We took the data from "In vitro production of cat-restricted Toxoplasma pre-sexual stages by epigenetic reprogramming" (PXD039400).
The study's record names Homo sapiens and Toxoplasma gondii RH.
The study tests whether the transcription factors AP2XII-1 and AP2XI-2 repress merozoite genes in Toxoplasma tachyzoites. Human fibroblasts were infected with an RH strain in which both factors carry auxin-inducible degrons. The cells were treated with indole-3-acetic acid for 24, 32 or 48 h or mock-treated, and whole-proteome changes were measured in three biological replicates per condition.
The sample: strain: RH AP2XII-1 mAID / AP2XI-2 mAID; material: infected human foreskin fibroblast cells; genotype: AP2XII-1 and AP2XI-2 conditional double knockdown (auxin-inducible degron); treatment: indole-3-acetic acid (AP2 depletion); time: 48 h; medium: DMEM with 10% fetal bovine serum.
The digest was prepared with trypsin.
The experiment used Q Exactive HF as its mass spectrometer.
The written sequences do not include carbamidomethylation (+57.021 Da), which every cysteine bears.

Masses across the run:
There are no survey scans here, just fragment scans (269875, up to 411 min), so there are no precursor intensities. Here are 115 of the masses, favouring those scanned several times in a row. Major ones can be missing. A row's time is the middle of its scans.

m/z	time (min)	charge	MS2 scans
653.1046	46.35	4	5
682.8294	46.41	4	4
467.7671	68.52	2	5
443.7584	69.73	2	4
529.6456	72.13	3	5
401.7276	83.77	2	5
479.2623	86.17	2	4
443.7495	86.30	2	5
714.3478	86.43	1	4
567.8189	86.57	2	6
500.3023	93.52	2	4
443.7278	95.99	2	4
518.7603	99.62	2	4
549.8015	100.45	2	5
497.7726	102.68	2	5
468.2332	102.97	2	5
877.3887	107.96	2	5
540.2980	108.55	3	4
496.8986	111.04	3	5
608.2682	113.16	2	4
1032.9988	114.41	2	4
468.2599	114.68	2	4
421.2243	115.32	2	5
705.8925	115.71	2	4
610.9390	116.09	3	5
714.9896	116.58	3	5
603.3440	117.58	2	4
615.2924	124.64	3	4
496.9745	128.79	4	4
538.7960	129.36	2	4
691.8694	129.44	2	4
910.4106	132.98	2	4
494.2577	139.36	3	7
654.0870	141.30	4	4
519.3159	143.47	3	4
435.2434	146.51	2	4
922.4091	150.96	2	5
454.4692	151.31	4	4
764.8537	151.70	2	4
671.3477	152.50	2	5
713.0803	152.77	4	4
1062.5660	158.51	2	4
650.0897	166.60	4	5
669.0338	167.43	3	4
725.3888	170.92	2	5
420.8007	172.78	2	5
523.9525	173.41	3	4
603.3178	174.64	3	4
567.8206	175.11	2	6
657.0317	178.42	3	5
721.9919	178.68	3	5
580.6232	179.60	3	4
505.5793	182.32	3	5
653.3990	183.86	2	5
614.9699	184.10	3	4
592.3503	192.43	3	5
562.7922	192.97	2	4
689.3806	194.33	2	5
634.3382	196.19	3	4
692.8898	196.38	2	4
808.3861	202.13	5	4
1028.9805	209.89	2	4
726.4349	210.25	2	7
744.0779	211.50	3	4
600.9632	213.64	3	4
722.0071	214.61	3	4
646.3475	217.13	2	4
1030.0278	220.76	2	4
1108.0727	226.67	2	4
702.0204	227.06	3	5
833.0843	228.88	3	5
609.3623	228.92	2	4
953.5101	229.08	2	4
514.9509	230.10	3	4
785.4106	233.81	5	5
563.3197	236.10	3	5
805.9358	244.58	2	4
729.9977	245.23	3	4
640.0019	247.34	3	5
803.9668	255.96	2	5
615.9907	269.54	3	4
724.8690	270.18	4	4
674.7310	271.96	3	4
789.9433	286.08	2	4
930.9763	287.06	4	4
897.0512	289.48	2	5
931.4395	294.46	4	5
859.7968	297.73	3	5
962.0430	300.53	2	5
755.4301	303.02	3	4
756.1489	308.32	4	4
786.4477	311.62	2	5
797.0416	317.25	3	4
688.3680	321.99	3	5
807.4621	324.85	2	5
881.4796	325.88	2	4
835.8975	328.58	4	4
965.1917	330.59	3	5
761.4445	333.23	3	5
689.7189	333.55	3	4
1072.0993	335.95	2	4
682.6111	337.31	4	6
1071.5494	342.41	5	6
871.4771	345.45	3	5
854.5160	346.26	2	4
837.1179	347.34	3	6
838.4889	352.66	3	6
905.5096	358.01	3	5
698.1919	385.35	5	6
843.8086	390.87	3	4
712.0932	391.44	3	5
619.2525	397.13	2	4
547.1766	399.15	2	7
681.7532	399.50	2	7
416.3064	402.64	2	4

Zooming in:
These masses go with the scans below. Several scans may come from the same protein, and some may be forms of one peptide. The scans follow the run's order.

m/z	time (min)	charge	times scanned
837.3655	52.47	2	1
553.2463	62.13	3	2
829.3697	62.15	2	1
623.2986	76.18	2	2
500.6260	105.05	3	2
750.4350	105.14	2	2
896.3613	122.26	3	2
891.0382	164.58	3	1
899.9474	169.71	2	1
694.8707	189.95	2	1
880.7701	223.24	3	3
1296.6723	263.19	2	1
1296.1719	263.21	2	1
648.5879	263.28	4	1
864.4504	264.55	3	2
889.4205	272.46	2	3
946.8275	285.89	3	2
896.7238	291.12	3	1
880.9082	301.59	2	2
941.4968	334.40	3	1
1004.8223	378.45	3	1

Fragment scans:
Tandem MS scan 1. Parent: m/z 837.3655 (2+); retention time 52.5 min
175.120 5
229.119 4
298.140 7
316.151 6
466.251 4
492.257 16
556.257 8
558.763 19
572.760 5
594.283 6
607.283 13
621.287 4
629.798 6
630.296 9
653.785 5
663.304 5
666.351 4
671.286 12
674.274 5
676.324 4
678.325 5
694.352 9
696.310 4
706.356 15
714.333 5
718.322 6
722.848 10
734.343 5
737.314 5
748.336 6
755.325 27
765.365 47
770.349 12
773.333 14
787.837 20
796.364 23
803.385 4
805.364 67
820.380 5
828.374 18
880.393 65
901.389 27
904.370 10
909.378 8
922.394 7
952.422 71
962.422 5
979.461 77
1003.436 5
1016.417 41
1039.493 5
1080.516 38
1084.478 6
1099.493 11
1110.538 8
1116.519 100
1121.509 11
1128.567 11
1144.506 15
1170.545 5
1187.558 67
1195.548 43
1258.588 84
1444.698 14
Match: VGEEDKDMVDM[Oxidation]AYR, firm
From: Alanine--tRNA ligase (TGVEG_219540, V4Z4M5, Toxoplasma gondii)
Peak assignments: 175.120 y1 | 556.257 y4 | 671.286 y5 | 770.349 y6 | 901.389 y7 | 1016.417 y8 | 1144.506 y9 | 572.760 y9^2 | 787.837 y13^2 | 773.333 b7 | 904.370 b8 | 1003.436 b9 | 492.257 y4-64 | 607.283 y5-64 | 706.356 y6-64 | 952.422 y8-64 | 1080.516 y9-64 | 1195.548 y10-64 | 755.325 b7-18 | 805.364 prec-64^2

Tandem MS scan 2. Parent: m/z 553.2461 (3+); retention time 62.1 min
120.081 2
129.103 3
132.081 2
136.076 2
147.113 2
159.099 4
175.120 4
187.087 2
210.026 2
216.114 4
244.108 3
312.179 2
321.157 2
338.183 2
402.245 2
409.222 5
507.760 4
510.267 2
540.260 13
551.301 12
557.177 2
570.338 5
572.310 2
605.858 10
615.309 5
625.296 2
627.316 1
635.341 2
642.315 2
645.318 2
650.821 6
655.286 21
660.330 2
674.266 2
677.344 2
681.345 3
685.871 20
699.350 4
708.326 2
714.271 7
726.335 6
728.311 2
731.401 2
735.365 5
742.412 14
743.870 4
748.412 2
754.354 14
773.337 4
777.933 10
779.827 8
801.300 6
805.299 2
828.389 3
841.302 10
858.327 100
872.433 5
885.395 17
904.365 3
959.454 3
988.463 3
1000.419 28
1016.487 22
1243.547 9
Relative to scan 1, this peptide measures about 16.00 Da lighter. Recurring here: that scan's b7, b8 and y1. Moved by the same mass: that scan's y4 to 540.260, y5 to 655.286, y6 to 754.354, y7 to 885.395, y8 to 1000.419.
Match: VGEEDKDMVDMAYR, firm
From: Alanine--tRNA ligase (TGVEG_219540, V4Z4M5, Toxoplasma gondii)
Peak assignments: 175.120 y1 | 338.183 y2 | 409.222 y3 | 540.260 y4 | 655.286 y5 | 754.354 y6 | 885.395 y7 | 1000.419 y8 | 1243.547 y10 | 779.827 y13^2 | 773.337 b7 | 904.365 b8 | 321.157 y2-17 | 129.103 a2 | 136.076 imm(Y)

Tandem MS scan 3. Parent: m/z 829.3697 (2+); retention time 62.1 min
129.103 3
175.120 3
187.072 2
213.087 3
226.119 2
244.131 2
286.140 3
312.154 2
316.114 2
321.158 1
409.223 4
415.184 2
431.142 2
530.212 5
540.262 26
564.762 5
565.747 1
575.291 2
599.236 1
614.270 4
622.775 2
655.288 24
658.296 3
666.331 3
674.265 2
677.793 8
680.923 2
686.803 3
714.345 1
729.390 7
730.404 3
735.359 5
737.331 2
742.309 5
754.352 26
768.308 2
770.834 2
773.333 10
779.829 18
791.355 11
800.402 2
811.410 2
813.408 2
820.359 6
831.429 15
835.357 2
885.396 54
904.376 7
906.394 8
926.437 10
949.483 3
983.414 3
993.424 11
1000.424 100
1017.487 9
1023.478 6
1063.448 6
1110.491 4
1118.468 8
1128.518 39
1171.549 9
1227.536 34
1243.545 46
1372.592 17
Same neutral mass as scan 2, at another charge and at about the same time. Shared peaks include scan 2's y3, y4, y5, y6, y7, y8, y10 and y13^2.
Match: VGEEDKDMVDMAYR, firm
From: Alanine--tRNA ligase (TGVEG_219540, V4Z4M5, Toxoplasma gondii)
Peak assignments: 175.120 y1 | 409.223 y3 | 540.262 y4 | 655.288 y5 | 754.352 y6 | 885.396 y7 | 1000.424 y8 | 1128.518 y9 | 564.762 y9^2 | 1243.545 y10 | 1372.592 y11 | 686.803 y11^2 | 779.829 y13^2 | 286.140 b3 | 415.184 b4 | 530.212 b5 | 658.296 b6 | 773.333 b7 | 904.376 b8 | 1118.468 b10 | 742.309 b13^2 | 321.158 y2-17 | 737.331 y6-17 | 677.793 y11-18^2 | 770.834 y13-18^2 | 129.103 a2 | 820.359 prec-18^2 | 187.072 int(GE) | 244.131 int(DK) | 316.114 int(GEE) | 431.142 int(GEED)

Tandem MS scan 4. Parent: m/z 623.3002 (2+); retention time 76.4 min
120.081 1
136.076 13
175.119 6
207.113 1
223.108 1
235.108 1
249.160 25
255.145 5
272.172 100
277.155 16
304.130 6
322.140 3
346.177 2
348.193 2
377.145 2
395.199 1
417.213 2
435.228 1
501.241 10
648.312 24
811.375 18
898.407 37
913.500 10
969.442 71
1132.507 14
Match: LYASYFGGDPR, firm
From: Alanine--tRNA ligase (TGVEG_219540, V4Z4M5, Toxoplasma gondii)
Peak assignments: 175.119 y1 | 272.172 y2 | 501.241 y5 | 648.312 y6 | 811.375 y7 | 898.407 y8 | 969.442 y9 | 1132.507 y10 | 277.155 b2 | 348.193 b3 | 435.228 b4 | 255.145 y2-17 | 417.213 b4-18 | 249.160 a2 | 207.113 int(YA-28) | 235.108 int(YA) | 304.130 int(YAS-18) | 322.140 int(YAS) | 377.145 int(FGGD) | 120.081 imm(F) | 136.076 imm(Y)

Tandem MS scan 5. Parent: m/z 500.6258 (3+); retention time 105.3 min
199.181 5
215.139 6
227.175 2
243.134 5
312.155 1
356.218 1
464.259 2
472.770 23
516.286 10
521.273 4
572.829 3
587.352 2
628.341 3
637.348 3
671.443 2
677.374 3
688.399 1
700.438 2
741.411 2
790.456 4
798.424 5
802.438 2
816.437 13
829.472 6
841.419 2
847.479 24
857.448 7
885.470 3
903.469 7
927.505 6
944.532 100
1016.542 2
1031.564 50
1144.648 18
Match: ILELSPGLRPYGGK, firm
From: Alanine--tRNA ligase (TGVEG_219540, V4Z4M5, Toxoplasma gondii)
Peak assignments: 521.273 y5 | 677.374 y6 | 790.456 y7 | 847.479 y8 | 944.532 y9 | 472.770 y9^2 | 1031.564 y10 | 516.286 y10^2 | 1144.648 y11 | 572.829 y11^2 | 637.348 y12^2 | 227.175 b2 | 356.218 b3 | 927.505 y9-17 | 464.259 y9-17^2 | 628.341 y12-18^2 | 199.181 a2 | 215.139 int(LE-28) | 243.134 int(LE)

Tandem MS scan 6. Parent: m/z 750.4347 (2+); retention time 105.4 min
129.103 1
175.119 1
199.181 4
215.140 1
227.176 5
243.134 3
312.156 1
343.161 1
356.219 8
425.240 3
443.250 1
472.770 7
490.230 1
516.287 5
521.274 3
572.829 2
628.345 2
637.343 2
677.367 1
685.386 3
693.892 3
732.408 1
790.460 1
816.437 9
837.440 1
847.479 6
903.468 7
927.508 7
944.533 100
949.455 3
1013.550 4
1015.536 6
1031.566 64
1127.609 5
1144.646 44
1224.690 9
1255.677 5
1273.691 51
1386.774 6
Same neutral mass as scan 5, in a different charge state and at about the same time. Recurring here: scan 5's y7, y8, y9, y9^2, y10, y10^2, y11 and y11^2.
Match: ILELSPGLRPYGGK, firm
From: Alanine--tRNA ligase (TGVEG_219540, V4Z4M5, Toxoplasma gondii)
Peak assignments: 521.274 y5 | 790.460 y7 | 847.479 y8 | 944.533 y9 | 472.770 y9^2 | 1031.566 y10 | 516.287 y10^2 | 1144.646 y11 | 572.829 y11^2 | 1273.691 y12 | 1386.774 y13 | 693.892 y13^2 | 227.176 b2 | 356.219 b3 | 129.103 y1-18 | 927.508 y9-17 | 1013.550 y10-18 | 1255.677 y12-18 | 628.345 y12-18^2 | 199.181 a2 | 215.140 int(LE-28) | 243.134 int(LE) | 443.250 int(LELS)

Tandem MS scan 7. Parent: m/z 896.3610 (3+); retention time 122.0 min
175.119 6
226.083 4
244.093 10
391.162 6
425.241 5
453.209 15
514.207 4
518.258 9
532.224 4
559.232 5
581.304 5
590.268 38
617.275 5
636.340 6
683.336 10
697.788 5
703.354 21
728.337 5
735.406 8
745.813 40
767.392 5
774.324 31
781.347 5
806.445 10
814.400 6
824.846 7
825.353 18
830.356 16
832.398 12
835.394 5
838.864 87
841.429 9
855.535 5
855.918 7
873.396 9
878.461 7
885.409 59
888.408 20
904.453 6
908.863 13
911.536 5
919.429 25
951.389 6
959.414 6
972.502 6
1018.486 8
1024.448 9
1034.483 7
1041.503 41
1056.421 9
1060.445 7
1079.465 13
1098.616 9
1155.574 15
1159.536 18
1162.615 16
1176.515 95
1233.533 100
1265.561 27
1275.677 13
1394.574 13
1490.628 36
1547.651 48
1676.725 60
Match: ENFWEM[Oxidation]ADTGPCGPCSEIHYDR, firm
From: Alanine--tRNA ligase (TGVEG_219540, V4Z4M5, Toxoplasma gondii)
Peak assignments: 175.119 y1 | 453.209 y3 | 590.268 y4 | 703.354 y5 | 832.398 y6 | 919.429 y7 | 1079.465 y8 | 1176.515 y9 | 1233.533 y10 | 617.275 y10^2 | 1490.628 y12 | 745.813 y12^2 | 1547.651 y13 | 774.324 y13^2 | 824.846 y14^2 | 244.093 b2 | 391.162 b3 | 226.083 b2-18 | 559.232 b4-18

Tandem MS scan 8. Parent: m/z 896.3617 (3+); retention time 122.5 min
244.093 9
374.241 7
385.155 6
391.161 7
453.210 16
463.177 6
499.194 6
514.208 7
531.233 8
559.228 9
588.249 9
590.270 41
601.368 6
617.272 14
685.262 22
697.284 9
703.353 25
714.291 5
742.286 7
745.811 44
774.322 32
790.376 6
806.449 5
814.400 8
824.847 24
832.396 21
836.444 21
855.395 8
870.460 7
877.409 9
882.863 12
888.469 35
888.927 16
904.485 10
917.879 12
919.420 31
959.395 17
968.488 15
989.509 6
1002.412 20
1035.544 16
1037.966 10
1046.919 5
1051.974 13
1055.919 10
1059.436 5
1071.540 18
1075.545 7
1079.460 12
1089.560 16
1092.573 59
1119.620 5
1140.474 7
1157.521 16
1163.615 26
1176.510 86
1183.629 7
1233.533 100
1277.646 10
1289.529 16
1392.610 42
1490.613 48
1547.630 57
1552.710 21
Same precursor as scan 7. The peaks in common include that scan's y9, y10, y10^2, y12, y12^2, y13, y13^2 and y14^2.
Match: ENFWEM[Oxidation]ADTGPCGPCSEIHYDR, firm
From: Alanine--tRNA ligase (TGVEG_219540, V4Z4M5, Toxoplasma gondii)
Peak assignments: 453.210 y3 | 590.270 y4 | 703.353 y5 | 832.396 y6 | 919.420 y7 | 1079.460 y8 | 1176.510 y9 | 1233.533 y10 | 617.272 y10^2 | 697.284 y11^2 | 1490.613 y12 | 745.811 y12^2 | 1547.630 y13 | 774.322 y13^2 | 824.847 y14^2 | 917.879 y16^2 | 1055.919 y18^2 | 244.093 b2 | 391.161 b3 | 1046.919 y18-18^2 | 559.228 b4-18

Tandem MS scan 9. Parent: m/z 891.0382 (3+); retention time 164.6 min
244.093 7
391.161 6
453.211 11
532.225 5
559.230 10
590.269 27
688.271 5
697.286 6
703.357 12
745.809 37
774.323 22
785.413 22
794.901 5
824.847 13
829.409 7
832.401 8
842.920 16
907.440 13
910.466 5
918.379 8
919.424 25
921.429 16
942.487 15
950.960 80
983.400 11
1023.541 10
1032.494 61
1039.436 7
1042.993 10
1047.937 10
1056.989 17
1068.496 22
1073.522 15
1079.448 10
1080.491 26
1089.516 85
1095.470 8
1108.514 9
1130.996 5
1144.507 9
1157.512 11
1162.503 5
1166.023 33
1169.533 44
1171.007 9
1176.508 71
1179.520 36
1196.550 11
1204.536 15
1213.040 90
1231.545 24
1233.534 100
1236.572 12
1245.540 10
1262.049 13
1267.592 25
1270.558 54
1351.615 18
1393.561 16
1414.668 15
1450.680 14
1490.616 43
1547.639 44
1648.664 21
Compared with scan 7, the neutral mass is about 15.97 Da lighter. Recurring here: scan 7's y8, y9, y10, y12, y12^2, y13, y13^2 and y14^2.
Match: ENFWEMADTGPCGPCSEIHYDR, good
From: Alanine--tRNA ligase (TGVEG_219540, V4Z4M5, Toxoplasma gondii)
Peak assignments: 453.211 y3 | 590.269 y4 | 703.357 y5 | 832.401 y6 | 919.424 y7 | 1079.448 y8 | 1176.508 y9 | 1233.534 y10 | 1393.561 y11 | 697.286 y11^2 | 1490.616 y12 | 745.809 y12^2 | 1547.639 y13 | 774.323 y13^2 | 824.847 y14^2 | 983.400 y17^2 | 244.093 b2 | 391.161 b3 | 559.230 b4-18 | 688.271 b5-18

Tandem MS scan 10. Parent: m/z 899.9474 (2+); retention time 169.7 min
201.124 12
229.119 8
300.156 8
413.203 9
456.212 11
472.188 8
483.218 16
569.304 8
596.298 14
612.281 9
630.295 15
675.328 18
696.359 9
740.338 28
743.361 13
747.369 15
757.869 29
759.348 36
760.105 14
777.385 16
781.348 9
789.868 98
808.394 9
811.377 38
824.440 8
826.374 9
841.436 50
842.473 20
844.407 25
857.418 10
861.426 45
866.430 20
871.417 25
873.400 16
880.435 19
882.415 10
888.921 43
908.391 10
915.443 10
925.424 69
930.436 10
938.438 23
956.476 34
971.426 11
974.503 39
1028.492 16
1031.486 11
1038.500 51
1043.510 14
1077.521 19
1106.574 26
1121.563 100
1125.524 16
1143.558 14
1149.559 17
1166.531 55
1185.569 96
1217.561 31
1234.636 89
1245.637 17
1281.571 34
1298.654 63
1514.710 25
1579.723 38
Match: GDNTLLFINAGM[Oxidation]NQFK, good
From: Alanine--tRNA ligase (TGVEG_219540, V4Z4M5, Toxoplasma gondii)
Peak assignments: 740.338 y6 | 811.377 y7 | 925.424 y8 | 1038.500 y9 | 1185.569 y10 | 1298.654 y11 | 908.391 y8-17 | 974.503 y9-64 | 483.218 b5-18 | 596.298 b6-18

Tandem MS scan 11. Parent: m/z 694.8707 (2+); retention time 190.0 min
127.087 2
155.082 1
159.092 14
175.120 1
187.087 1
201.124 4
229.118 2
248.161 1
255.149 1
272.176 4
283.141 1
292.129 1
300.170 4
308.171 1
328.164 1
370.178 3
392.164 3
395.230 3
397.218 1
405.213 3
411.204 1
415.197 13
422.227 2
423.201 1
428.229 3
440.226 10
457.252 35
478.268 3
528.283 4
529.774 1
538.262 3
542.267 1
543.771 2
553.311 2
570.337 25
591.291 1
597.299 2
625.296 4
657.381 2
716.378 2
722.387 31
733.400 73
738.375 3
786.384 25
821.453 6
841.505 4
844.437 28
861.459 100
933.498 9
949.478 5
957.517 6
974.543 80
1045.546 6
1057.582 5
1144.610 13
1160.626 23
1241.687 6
Match: DIWLQYLPANR, firm
From: Alanine--tRNA ligase (TGVEG_219540, V4Z4M5, Toxoplasma gondii)
Peak assignments: 175.120 y1 | 457.252 y4 | 570.337 y5 | 733.400 y6 | 861.459 y7 | 974.543 y8 | 1160.626 y9 | 229.118 b2 | 415.197 b3 | 528.283 b4 | 440.226 y4-17 | 553.311 y5-17 | 716.378 y6-17 | 844.437 y7-17 | 957.517 y8-17 | 201.124 a2 | 272.176 int(IW-28) | 283.141 int(PAN) | 292.129 int(QY) | 300.170 int(IW) | 405.213 int(LQY) | 428.229 int(WLQ) | 591.291 int(WLQY) | 159.092 imm(W)
Apparently also in the isolation window: GPSSEALHIGHLVPFM[Oxidation]FTK/3 at m/z 695.36, with 155.082 b2 | 248.161 y2 | 395.230 y3 | 542.267 y4 | 786.384 y6 | 949.478 b10

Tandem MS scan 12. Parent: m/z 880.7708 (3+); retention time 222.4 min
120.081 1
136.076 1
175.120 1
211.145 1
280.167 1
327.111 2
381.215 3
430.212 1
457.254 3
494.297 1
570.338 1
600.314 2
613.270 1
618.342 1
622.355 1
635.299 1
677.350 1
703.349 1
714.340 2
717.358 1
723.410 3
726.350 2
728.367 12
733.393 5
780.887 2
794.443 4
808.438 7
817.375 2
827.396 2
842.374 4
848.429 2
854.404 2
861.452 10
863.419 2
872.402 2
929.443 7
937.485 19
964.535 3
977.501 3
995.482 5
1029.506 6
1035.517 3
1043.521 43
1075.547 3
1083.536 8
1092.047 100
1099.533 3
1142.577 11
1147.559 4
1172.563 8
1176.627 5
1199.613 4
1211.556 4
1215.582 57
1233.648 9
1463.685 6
Compared with scan 11, this peptide measures about 1251.56 Da heavier. Shared peaks include scan 11's y1, y4, y5, y6 and y7.
Match: LPSCPPDEEARDIWLQYLPANR, good
From: Alanine--tRNA ligase (TGVEG_219540, V4Z4M5, Toxoplasma gondii)
Peak assignments: 175.120 y1 | 457.254 y4 | 570.338 y5 | 733.393 y6 | 861.452 y7 | 808.438 y13^2 | 937.485 y15^2 | 1043.521 y17^2 | 1092.047 y18^2 | 1215.582 y20^2 | 211.145 b2 | 280.167 b3-18 | 1083.536 b18-18^2 | 136.076 imm(Y)
Apparently also in the isolation window: ALLDDGPDGLATQIFSK/2 at m/z 880.96, with 381.215 y3 | 494.297 y4 | 622.355 y5 | 723.410 y6 | 794.443 y7 | 1176.627 y11 | 1233.648 y12

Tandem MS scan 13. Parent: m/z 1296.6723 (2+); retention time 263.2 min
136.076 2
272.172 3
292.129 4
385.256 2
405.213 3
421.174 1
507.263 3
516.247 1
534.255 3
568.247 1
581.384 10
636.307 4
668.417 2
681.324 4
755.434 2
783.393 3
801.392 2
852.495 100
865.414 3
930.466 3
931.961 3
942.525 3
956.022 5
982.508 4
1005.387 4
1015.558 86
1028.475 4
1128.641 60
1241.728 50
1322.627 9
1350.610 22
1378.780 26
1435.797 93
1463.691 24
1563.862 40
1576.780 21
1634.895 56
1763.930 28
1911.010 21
Match: GAYLEFFEAQGHLIYPSSPVIPR selected as M+1, firm
From: Alanine--tRNA ligase (TGVEG_219540, V4Z4M5, Toxoplasma gondii)
Peak assignments: 272.172 y2 | 385.256 y3 | 581.384 y5 | 668.417 y6 | 755.434 y7 | 852.495 y8 | 1015.558 y9 | 1128.641 y10 | 1241.728 y11 | 1378.780 y12 | 1435.797 y13 | 1563.862 y14 | 1634.895 y15 | 1763.930 y16 | 1911.010 y17 | 956.022 y17^2 | 292.129 b3 | 405.213 b4 | 534.255 b5 | 681.324 b6 | 1028.475 b9 | 1350.610 b12 | 1463.691 b13 | 1576.780 b14 | 516.247 b5-18 | 136.076 imm(Y)

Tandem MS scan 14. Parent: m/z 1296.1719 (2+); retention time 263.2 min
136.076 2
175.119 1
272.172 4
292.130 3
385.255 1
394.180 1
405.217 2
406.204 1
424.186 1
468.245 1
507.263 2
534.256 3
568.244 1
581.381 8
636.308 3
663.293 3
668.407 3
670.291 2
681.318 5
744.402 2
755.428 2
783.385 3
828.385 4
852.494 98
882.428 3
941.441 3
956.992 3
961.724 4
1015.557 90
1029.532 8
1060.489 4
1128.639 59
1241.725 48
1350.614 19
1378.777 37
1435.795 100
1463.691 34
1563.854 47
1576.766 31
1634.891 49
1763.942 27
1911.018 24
Match: GAYLEFFEAQGHLIYPSSPVIPR, firm
From: Alanine--tRNA ligase (TGVEG_219540, V4Z4M5, Toxoplasma gondii)
Peak assignments: 175.119 y1 | 272.172 y2 | 385.255 y3 | 581.381 y5 | 668.407 y6 | 755.428 y7 | 852.494 y8 | 1015.557 y9 | 1128.639 y10 | 1241.725 y11 | 1378.777 y12 | 1435.795 y13 | 1563.854 y14 | 1634.891 y15 | 1763.942 y16 | 1911.018 y17 | 1029.532 y18^2 | 292.130 b3 | 405.217 b4 | 534.256 b5 | 681.318 b6 | 828.385 b7 | 1350.614 b12 | 1463.691 b13 | 1576.766 b14 | 394.180 int(AQGH) | 424.186 int(EFF) | 468.245 int(PSSPV) | 136.076 imm(Y)

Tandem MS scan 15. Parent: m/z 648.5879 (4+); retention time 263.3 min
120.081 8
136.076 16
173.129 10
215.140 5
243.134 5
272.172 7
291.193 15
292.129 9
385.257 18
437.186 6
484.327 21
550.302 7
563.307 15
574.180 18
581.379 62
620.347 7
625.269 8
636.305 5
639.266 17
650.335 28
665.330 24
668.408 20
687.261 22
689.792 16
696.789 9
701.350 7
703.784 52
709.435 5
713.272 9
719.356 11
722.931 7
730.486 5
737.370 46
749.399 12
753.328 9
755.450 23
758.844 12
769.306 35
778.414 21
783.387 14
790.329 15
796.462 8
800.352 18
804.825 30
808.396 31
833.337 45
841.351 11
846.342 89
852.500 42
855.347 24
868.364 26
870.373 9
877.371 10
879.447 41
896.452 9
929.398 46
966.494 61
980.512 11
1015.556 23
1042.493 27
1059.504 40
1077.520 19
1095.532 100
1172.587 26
Same neutral mass as scan 14, at another charge and at about the same time. Shared peaks include scan 14's b3, y2, y3, y5, y6, y8 and y9.
Match: GAYLEFFEAQGHLIYPSSPVIPR, good
From: Alanine--tRNA ligase (TGVEG_219540, V4Z4M5, Toxoplasma gondii)
Peak assignments: 272.172 y2 | 385.257 y3 | 484.327 y4 | 581.379 y5 | 291.193 y5^2 | 668.408 y6 | 755.450 y7 | 852.500 y8 | 1015.556 y9 | 292.129 b3 | 1095.532 b20-17^2 | 120.081 imm(F) | 136.076 imm(Y)

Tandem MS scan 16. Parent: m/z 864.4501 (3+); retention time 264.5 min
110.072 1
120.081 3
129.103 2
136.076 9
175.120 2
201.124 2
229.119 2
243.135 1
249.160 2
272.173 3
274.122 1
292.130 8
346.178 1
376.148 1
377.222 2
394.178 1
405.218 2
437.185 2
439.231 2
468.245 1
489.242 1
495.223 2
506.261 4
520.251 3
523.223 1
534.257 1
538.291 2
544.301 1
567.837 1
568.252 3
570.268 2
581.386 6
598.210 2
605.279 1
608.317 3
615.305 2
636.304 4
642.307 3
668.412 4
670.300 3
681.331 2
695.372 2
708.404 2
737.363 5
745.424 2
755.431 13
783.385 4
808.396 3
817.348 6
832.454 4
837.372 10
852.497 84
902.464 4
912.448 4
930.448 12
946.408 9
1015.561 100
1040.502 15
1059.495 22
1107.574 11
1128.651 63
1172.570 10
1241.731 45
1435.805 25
The same neutral mass as scan 14, at another charge. The peaks in common include that scan's y1, y2, y6, y8, y9, y10, y11 and y13.
Match: GAYLEFFEAQGHLIYPSSPVIPR, firm
From: Alanine--tRNA ligase (TGVEG_219540, V4Z4M5, Toxoplasma gondii)
Peak assignments: 175.120 y1 | 272.173 y2 | 668.412 y6 | 852.497 y8 | 1015.561 y9 | 1128.651 y10 | 1241.731 y11 | 1435.805 y13 | 292.130 b3 | 405.218 b4 | 534.257 b5 | 681.331 b6 | 274.122 b3-18 | 377.222 a4 | 506.261 a5 | 243.135 int(LE) | 468.245 int(PSSPV) | 495.223 int(FFEA) | 110.072 imm(H) | 120.081 imm(F) | 136.076 imm(Y)

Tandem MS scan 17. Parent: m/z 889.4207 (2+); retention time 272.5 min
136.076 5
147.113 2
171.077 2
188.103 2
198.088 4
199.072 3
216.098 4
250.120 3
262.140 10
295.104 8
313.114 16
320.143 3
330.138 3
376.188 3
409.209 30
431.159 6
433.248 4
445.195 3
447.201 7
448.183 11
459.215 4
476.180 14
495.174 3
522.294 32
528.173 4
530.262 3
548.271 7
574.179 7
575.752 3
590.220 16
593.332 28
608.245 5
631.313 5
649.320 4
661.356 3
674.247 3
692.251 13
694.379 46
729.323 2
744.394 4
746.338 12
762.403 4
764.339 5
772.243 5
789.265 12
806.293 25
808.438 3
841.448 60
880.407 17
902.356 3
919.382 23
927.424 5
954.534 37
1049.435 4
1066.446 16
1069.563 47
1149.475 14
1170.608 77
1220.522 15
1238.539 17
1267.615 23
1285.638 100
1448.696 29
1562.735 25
Match: QSNYDTDLFTALFDK, firm
From: Alanine--tRNA ligase (TGVEG_219540, V4Z4M5, Toxoplasma gondii)
Peak assignments: 147.113 y1 | 262.140 y2 | 409.209 y3 | 522.294 y4 | 593.332 y5 | 694.379 y6 | 841.448 y7 | 954.534 y8 | 1069.563 y9 | 1170.608 y10 | 1285.638 y11 | 1448.696 y12 | 1562.735 y13 | 216.098 b2 | 330.138 b3 | 1267.615 y11-18 | 198.088 b2-18 | 199.072 b2-17 | 313.114 b3-17 | 476.180 b4-17 | 590.220 b5-18 | 692.251 b6-17 | 806.293 b7-18 | 919.382 b8-18 | 1066.446 b9-18 | 1238.539 b11-18 | 188.103 a2 | 880.407 prec-18^2 | 376.188 int(DLF) | 433.248 int(LFTA) | 445.195 int(DTDL) | 495.174 int(YDTD) | 136.076 imm(Y)

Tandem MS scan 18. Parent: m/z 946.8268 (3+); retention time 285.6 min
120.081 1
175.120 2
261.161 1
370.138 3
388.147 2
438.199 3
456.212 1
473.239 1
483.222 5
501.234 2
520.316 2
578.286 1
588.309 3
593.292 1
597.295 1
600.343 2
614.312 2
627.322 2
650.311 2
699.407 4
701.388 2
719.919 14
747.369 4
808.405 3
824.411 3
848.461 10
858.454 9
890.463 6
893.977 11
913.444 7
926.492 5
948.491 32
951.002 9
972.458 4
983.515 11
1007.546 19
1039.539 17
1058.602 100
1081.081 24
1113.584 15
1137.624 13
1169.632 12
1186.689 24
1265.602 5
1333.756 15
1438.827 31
Match: GDNTLLFINAGM[Oxidation]NQFKPIFLGQIDR, firm
From: Alanine--tRNA ligase (TGVEG_219540, V4Z4M5, Toxoplasma gondii)
Peak assignments: 175.120 y1 | 588.309 y5 | 701.388 y6 | 848.461 y7 | 1058.602 y9 | 1186.689 y10 | 1333.756 y11 | 890.463 y15^2 | 1039.539 y18^2 | 1169.632 y20^2 | 388.147 b4 | 501.234 b5 | 614.312 b6 | 1007.546 y18-64^2 | 1137.624 y20-64^2 | 370.138 b4-18 | 483.222 b5-18 | 597.295 b6-17 | 261.161 int(LF) | 120.081 imm(F)

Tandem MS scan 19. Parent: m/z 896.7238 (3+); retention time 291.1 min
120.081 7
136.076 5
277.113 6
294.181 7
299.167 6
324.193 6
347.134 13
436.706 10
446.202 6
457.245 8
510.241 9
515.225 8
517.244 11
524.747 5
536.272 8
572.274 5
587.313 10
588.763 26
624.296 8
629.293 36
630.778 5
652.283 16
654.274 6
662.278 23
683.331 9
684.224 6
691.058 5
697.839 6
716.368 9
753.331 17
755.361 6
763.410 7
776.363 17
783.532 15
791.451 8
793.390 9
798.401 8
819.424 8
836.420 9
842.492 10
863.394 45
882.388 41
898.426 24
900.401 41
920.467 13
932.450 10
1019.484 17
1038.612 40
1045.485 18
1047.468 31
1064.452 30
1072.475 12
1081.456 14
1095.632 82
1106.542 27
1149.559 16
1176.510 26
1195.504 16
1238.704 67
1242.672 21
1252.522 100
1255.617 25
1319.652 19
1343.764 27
Match: DVYHHTFFEM[Oxidation]LGNW[Dioxidation]SFGDYFK, good
From: Alanine--tRNA ligase (TGVEG_219540, V4Z4M5, Toxoplasma gondii)
Peak assignments: 294.181 y2 | 457.245 y3 | 572.274 y4 | 629.293 y5 | 776.363 y6 | 863.394 y7 | 1081.456 y8 | 1195.504 y9 | 1252.522 y10 | 515.225 b4 | 652.283 b5 | 753.331 b6 | 900.401 b7 | 1047.468 b8 | 1176.510 b9 | 588.763 b9^2 | 662.278 b10^2 | 882.388 b7-18 | 120.081 imm(F) | 136.076 imm(Y)

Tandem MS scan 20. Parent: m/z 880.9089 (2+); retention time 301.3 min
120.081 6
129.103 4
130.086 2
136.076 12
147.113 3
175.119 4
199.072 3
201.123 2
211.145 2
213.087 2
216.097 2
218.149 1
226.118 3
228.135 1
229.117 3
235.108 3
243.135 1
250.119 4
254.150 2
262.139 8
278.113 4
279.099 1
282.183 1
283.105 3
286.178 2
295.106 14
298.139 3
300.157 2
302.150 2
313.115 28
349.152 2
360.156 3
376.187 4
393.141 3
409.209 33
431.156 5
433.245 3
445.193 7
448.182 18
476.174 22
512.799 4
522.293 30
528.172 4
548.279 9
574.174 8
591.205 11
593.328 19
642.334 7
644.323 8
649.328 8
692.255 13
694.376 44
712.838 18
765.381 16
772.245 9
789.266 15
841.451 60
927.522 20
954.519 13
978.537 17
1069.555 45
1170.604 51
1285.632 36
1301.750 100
Compared with scan 17, this peptide measures about 17.02 Da lighter. Shared peaks include scan 17's y4, y5, y6, y7, y8, y9, y10 and y11. Moved by the same mass: scan 17's b2 to 199.072, b3 to 313.115.
Match: [Gln->pyro-Glu]-QSNYDTDLFTALFDK, firm
From: Alanine--tRNA ligase (TGVEG_219540, V4Z4M5, Toxoplasma gondii)
Peak assignments: 147.113 y1 | 262.139 y2 | 409.209 y3 | 522.293 y4 | 593.328 y5 | 694.376 y6 | 841.451 y7 | 954.519 y8 | 1069.555 y9 | 1170.604 y10 | 1285.632 y11 | 199.072 b2 | 313.115 b3 | 476.174 b4 | 591.205 b5 | 692.255 b6 | 129.103 y1-18 | 130.086 y1-17 | 295.106 b3-18 | 574.174 b5-17 | 789.266 b7-18 | 448.182 a4 | 201.123 int(DL-28) | 229.117 int(DL) | 250.119 int(NY-28) | 278.113 int(NY) | 279.099 int(YD) | 286.178 int(TAL) | 376.187 int(DLF) | 393.141 int(NYD) | 433.245 int(LFTA) | 445.193 int(DTDL) | 120.081 imm(F) | 136.076 imm(Y)

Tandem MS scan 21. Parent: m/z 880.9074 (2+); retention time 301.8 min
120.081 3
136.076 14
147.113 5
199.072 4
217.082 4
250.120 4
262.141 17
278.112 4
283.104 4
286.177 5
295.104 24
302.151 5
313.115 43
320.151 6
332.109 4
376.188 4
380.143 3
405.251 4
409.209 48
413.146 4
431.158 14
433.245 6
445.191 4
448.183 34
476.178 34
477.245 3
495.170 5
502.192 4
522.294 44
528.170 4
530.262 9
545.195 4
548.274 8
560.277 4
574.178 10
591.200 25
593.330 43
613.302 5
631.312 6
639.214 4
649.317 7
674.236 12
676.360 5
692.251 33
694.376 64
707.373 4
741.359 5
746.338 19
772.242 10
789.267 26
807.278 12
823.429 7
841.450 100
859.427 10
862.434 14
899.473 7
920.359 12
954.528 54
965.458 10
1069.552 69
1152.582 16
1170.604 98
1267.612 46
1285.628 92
The same precursor as scan 20. The peaks in common include that scan's y4, y5, y6, y7, y8, y9, y10 and y11.
Match: [Gln->pyro-Glu]-QSNYDTDLFTALFDK, firm
From: Alanine--tRNA ligase (TGVEG_219540, V4Z4M5, Toxoplasma gondii)
Peak assignments: 147.113 y1 | 262.141 y2 | 409.209 y3 | 522.294 y4 | 593.330 y5 | 694.376 y6 | 841.450 y7 | 954.528 y8 | 1069.552 y9 | 1170.604 y10 | 1285.628 y11 | 199.072 b2 | 313.115 b3 | 476.178 b4 | 591.200 b5 | 692.251 b6 | 807.278 b7 | 920.359 b8 | 676.360 y6-18 | 823.429 y7-18 | 1152.582 y10-18 | 1267.612 y11-18 | 295.104 b3-18 | 574.178 b5-17 | 674.236 b6-18 | 789.267 b7-18 | 448.183 a4 | 217.082 int(DT) | 250.120 int(NY-28) | 278.112 int(NY) | 286.177 int(TAL) | 332.109 int(DTD) | 376.188 int(DLF) | 380.143 int(YDT) | 433.245 int(LFTA) | 445.191 int(DTDL) | 495.170 int(YDTD) | 120.081 imm(F) | 136.076 imm(Y)

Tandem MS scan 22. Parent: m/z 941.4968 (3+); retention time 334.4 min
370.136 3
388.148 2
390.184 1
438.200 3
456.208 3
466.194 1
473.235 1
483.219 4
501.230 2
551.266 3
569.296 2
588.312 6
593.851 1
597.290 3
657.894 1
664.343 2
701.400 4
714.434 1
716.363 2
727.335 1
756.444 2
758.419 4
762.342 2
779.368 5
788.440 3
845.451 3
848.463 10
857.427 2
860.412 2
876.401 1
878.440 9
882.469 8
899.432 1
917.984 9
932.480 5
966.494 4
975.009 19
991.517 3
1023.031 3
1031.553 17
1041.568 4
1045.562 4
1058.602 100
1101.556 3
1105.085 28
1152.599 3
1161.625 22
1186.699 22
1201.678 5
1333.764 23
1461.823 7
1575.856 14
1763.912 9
Relative to scan 18, the neutral mass is about 15.99 Da lighter. The peaks in common include scan 18's b4, b5, y5, y6, y7, y9, y10 and y11. Moved by the same mass, divided by the ion's charge: that scan's y15^2 to 882.469, y18^2 to 1031.553, y20^2 to 1161.625.
Match: GDNTLLFINAGMNQFKPIFLGQIDR, firm
From: Alanine--tRNA ligase (TGVEG_219540, V4Z4M5, Toxoplasma gondii)
Peak assignments: 588.312 y5 | 701.400 y6 | 848.463 y7 | 1058.602 y9 | 1186.699 y10 | 593.851 y10^2 | 1333.764 y11 | 1461.823 y12 | 1575.856 y13 | 788.440 y13^2 | 1763.912 y15 | 882.469 y15^2 | 917.984 y16^2 | 975.009 y17^2 | 1031.553 y18^2 | 1105.085 y19^2 | 1161.625 y20^2 | 388.148 b4 | 501.230 b5 | 1041.568 y9-17 | 845.451 y14-17^2 | 966.494 y17-17^2 | 1023.031 y18-17^2 | 370.136 b4-18 | 483.219 b5-18 | 597.290 b6-17 | 473.235 a5

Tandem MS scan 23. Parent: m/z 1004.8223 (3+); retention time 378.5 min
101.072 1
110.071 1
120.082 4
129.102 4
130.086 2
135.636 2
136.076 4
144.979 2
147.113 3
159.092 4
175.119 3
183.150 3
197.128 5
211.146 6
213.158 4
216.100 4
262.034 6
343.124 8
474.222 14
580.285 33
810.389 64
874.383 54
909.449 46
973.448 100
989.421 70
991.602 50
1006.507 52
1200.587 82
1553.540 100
Match: DASSLVNADDPSVLEIWNLVFM[Oxidation]QYNR, tentative
From: Alanine--tRNA ligase (TGVEG_219540, V4Z4M5, Toxoplasma gondii), if the peptide is right
Peak assignments: 175.119 y1 | 580.285 y4 | 874.383 y6 | 973.448 y7 | 1200.587 y9 | 474.222 b5 | 810.389 y6-64 | 343.124 b4-18 | 213.158 int(LV) | 101.072 imm(Q) | 120.082 imm(F) | 136.076 imm(Y) | 159.092 imm(W)

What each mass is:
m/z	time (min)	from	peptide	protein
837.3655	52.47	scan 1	VGEEDKDMVDM[Oxidation]AYR	Alanine--tRNA ligase (V4Z4M5)
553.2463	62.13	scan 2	VGEEDKDMVDMAYR	Alanine--tRNA ligase (V4Z4M5)
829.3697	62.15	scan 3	VGEEDKDMVDMAYR	Alanine--tRNA ligase (V4Z4M5)
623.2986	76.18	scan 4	LYASYFGGDPR	Alanine--tRNA ligase (V4Z4M5)
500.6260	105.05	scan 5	ILELSPGLRPYGGK	Alanine--tRNA ligase (V4Z4M5)
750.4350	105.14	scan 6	ILELSPGLRPYGGK	Alanine--tRNA ligase (V4Z4M5)
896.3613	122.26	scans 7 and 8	ENFWEM[Oxidation]ADTGPCGPCSEIHYDR	Alanine--tRNA ligase (V4Z4M5)
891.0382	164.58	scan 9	ENFWEMADTGPCGPCSEIHYDR	Alanine--tRNA ligase (V4Z4M5)
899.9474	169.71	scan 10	GDNTLLFINAGM[Oxidation]NQFK	Alanine--tRNA ligase (V4Z4M5)
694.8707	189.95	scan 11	DIWLQYLPANR	Alanine--tRNA ligase (V4Z4M5)
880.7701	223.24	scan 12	LPSCPPDEEARDIWLQYLPANR	Alanine--tRNA ligase (V4Z4M5)
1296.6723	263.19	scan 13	GAYLEFFEAQGHLIYPSSPVIPR selected as M+1	Alanine--tRNA ligase (V4Z4M5)
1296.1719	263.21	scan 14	GAYLEFFEAQGHLIYPSSPVIPR	Alanine--tRNA ligase (V4Z4M5)
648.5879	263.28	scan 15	GAYLEFFEAQGHLIYPSSPVIPR	Alanine--tRNA ligase (V4Z4M5)
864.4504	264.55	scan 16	GAYLEFFEAQGHLIYPSSPVIPR	Alanine--tRNA ligase (V4Z4M5)
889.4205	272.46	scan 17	QSNYDTDLFTALFDK	Alanine--tRNA ligase (V4Z4M5)
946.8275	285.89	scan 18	GDNTLLFINAGM[Oxidation]NQFKPIFLGQIDR	Alanine--tRNA ligase (V4Z4M5)
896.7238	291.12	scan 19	DVYHHTFFEM[Oxidation]LGNW[Dioxidation]SFGDYFK	Alanine--tRNA ligase (V4Z4M5)
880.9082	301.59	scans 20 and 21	[Gln->pyro-Glu]-QSNYDTDLFTALFDK	Alanine--tRNA ligase (V4Z4M5)
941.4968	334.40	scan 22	GDNTLLFINAGMNQFKPIFLGQIDR	Alanine--tRNA ligase (V4Z4M5)
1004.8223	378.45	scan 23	DASSLVNADDPSVLEIWNLVFM[Oxidation]QYNR (uncertain)	Alanine--tRNA ligase (V4Z4M5), if the peptide is right

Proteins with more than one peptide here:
- Scans 1, 2, 3, 4, 5, 6, 7, 8, 9, 10, 11, 12, 13, 14, 15, 16, 17, 18, 19, 20, 21 and 22: 11 peptides of Alanine--tRNA ligase (TGVEG_219540, V4Z4M5, Toxoplasma gondii). These scans cover residues 274-321, 353-373, 395-427, 435-456 and 517-559 of its 1280 residues. Scan 23 may belong here too.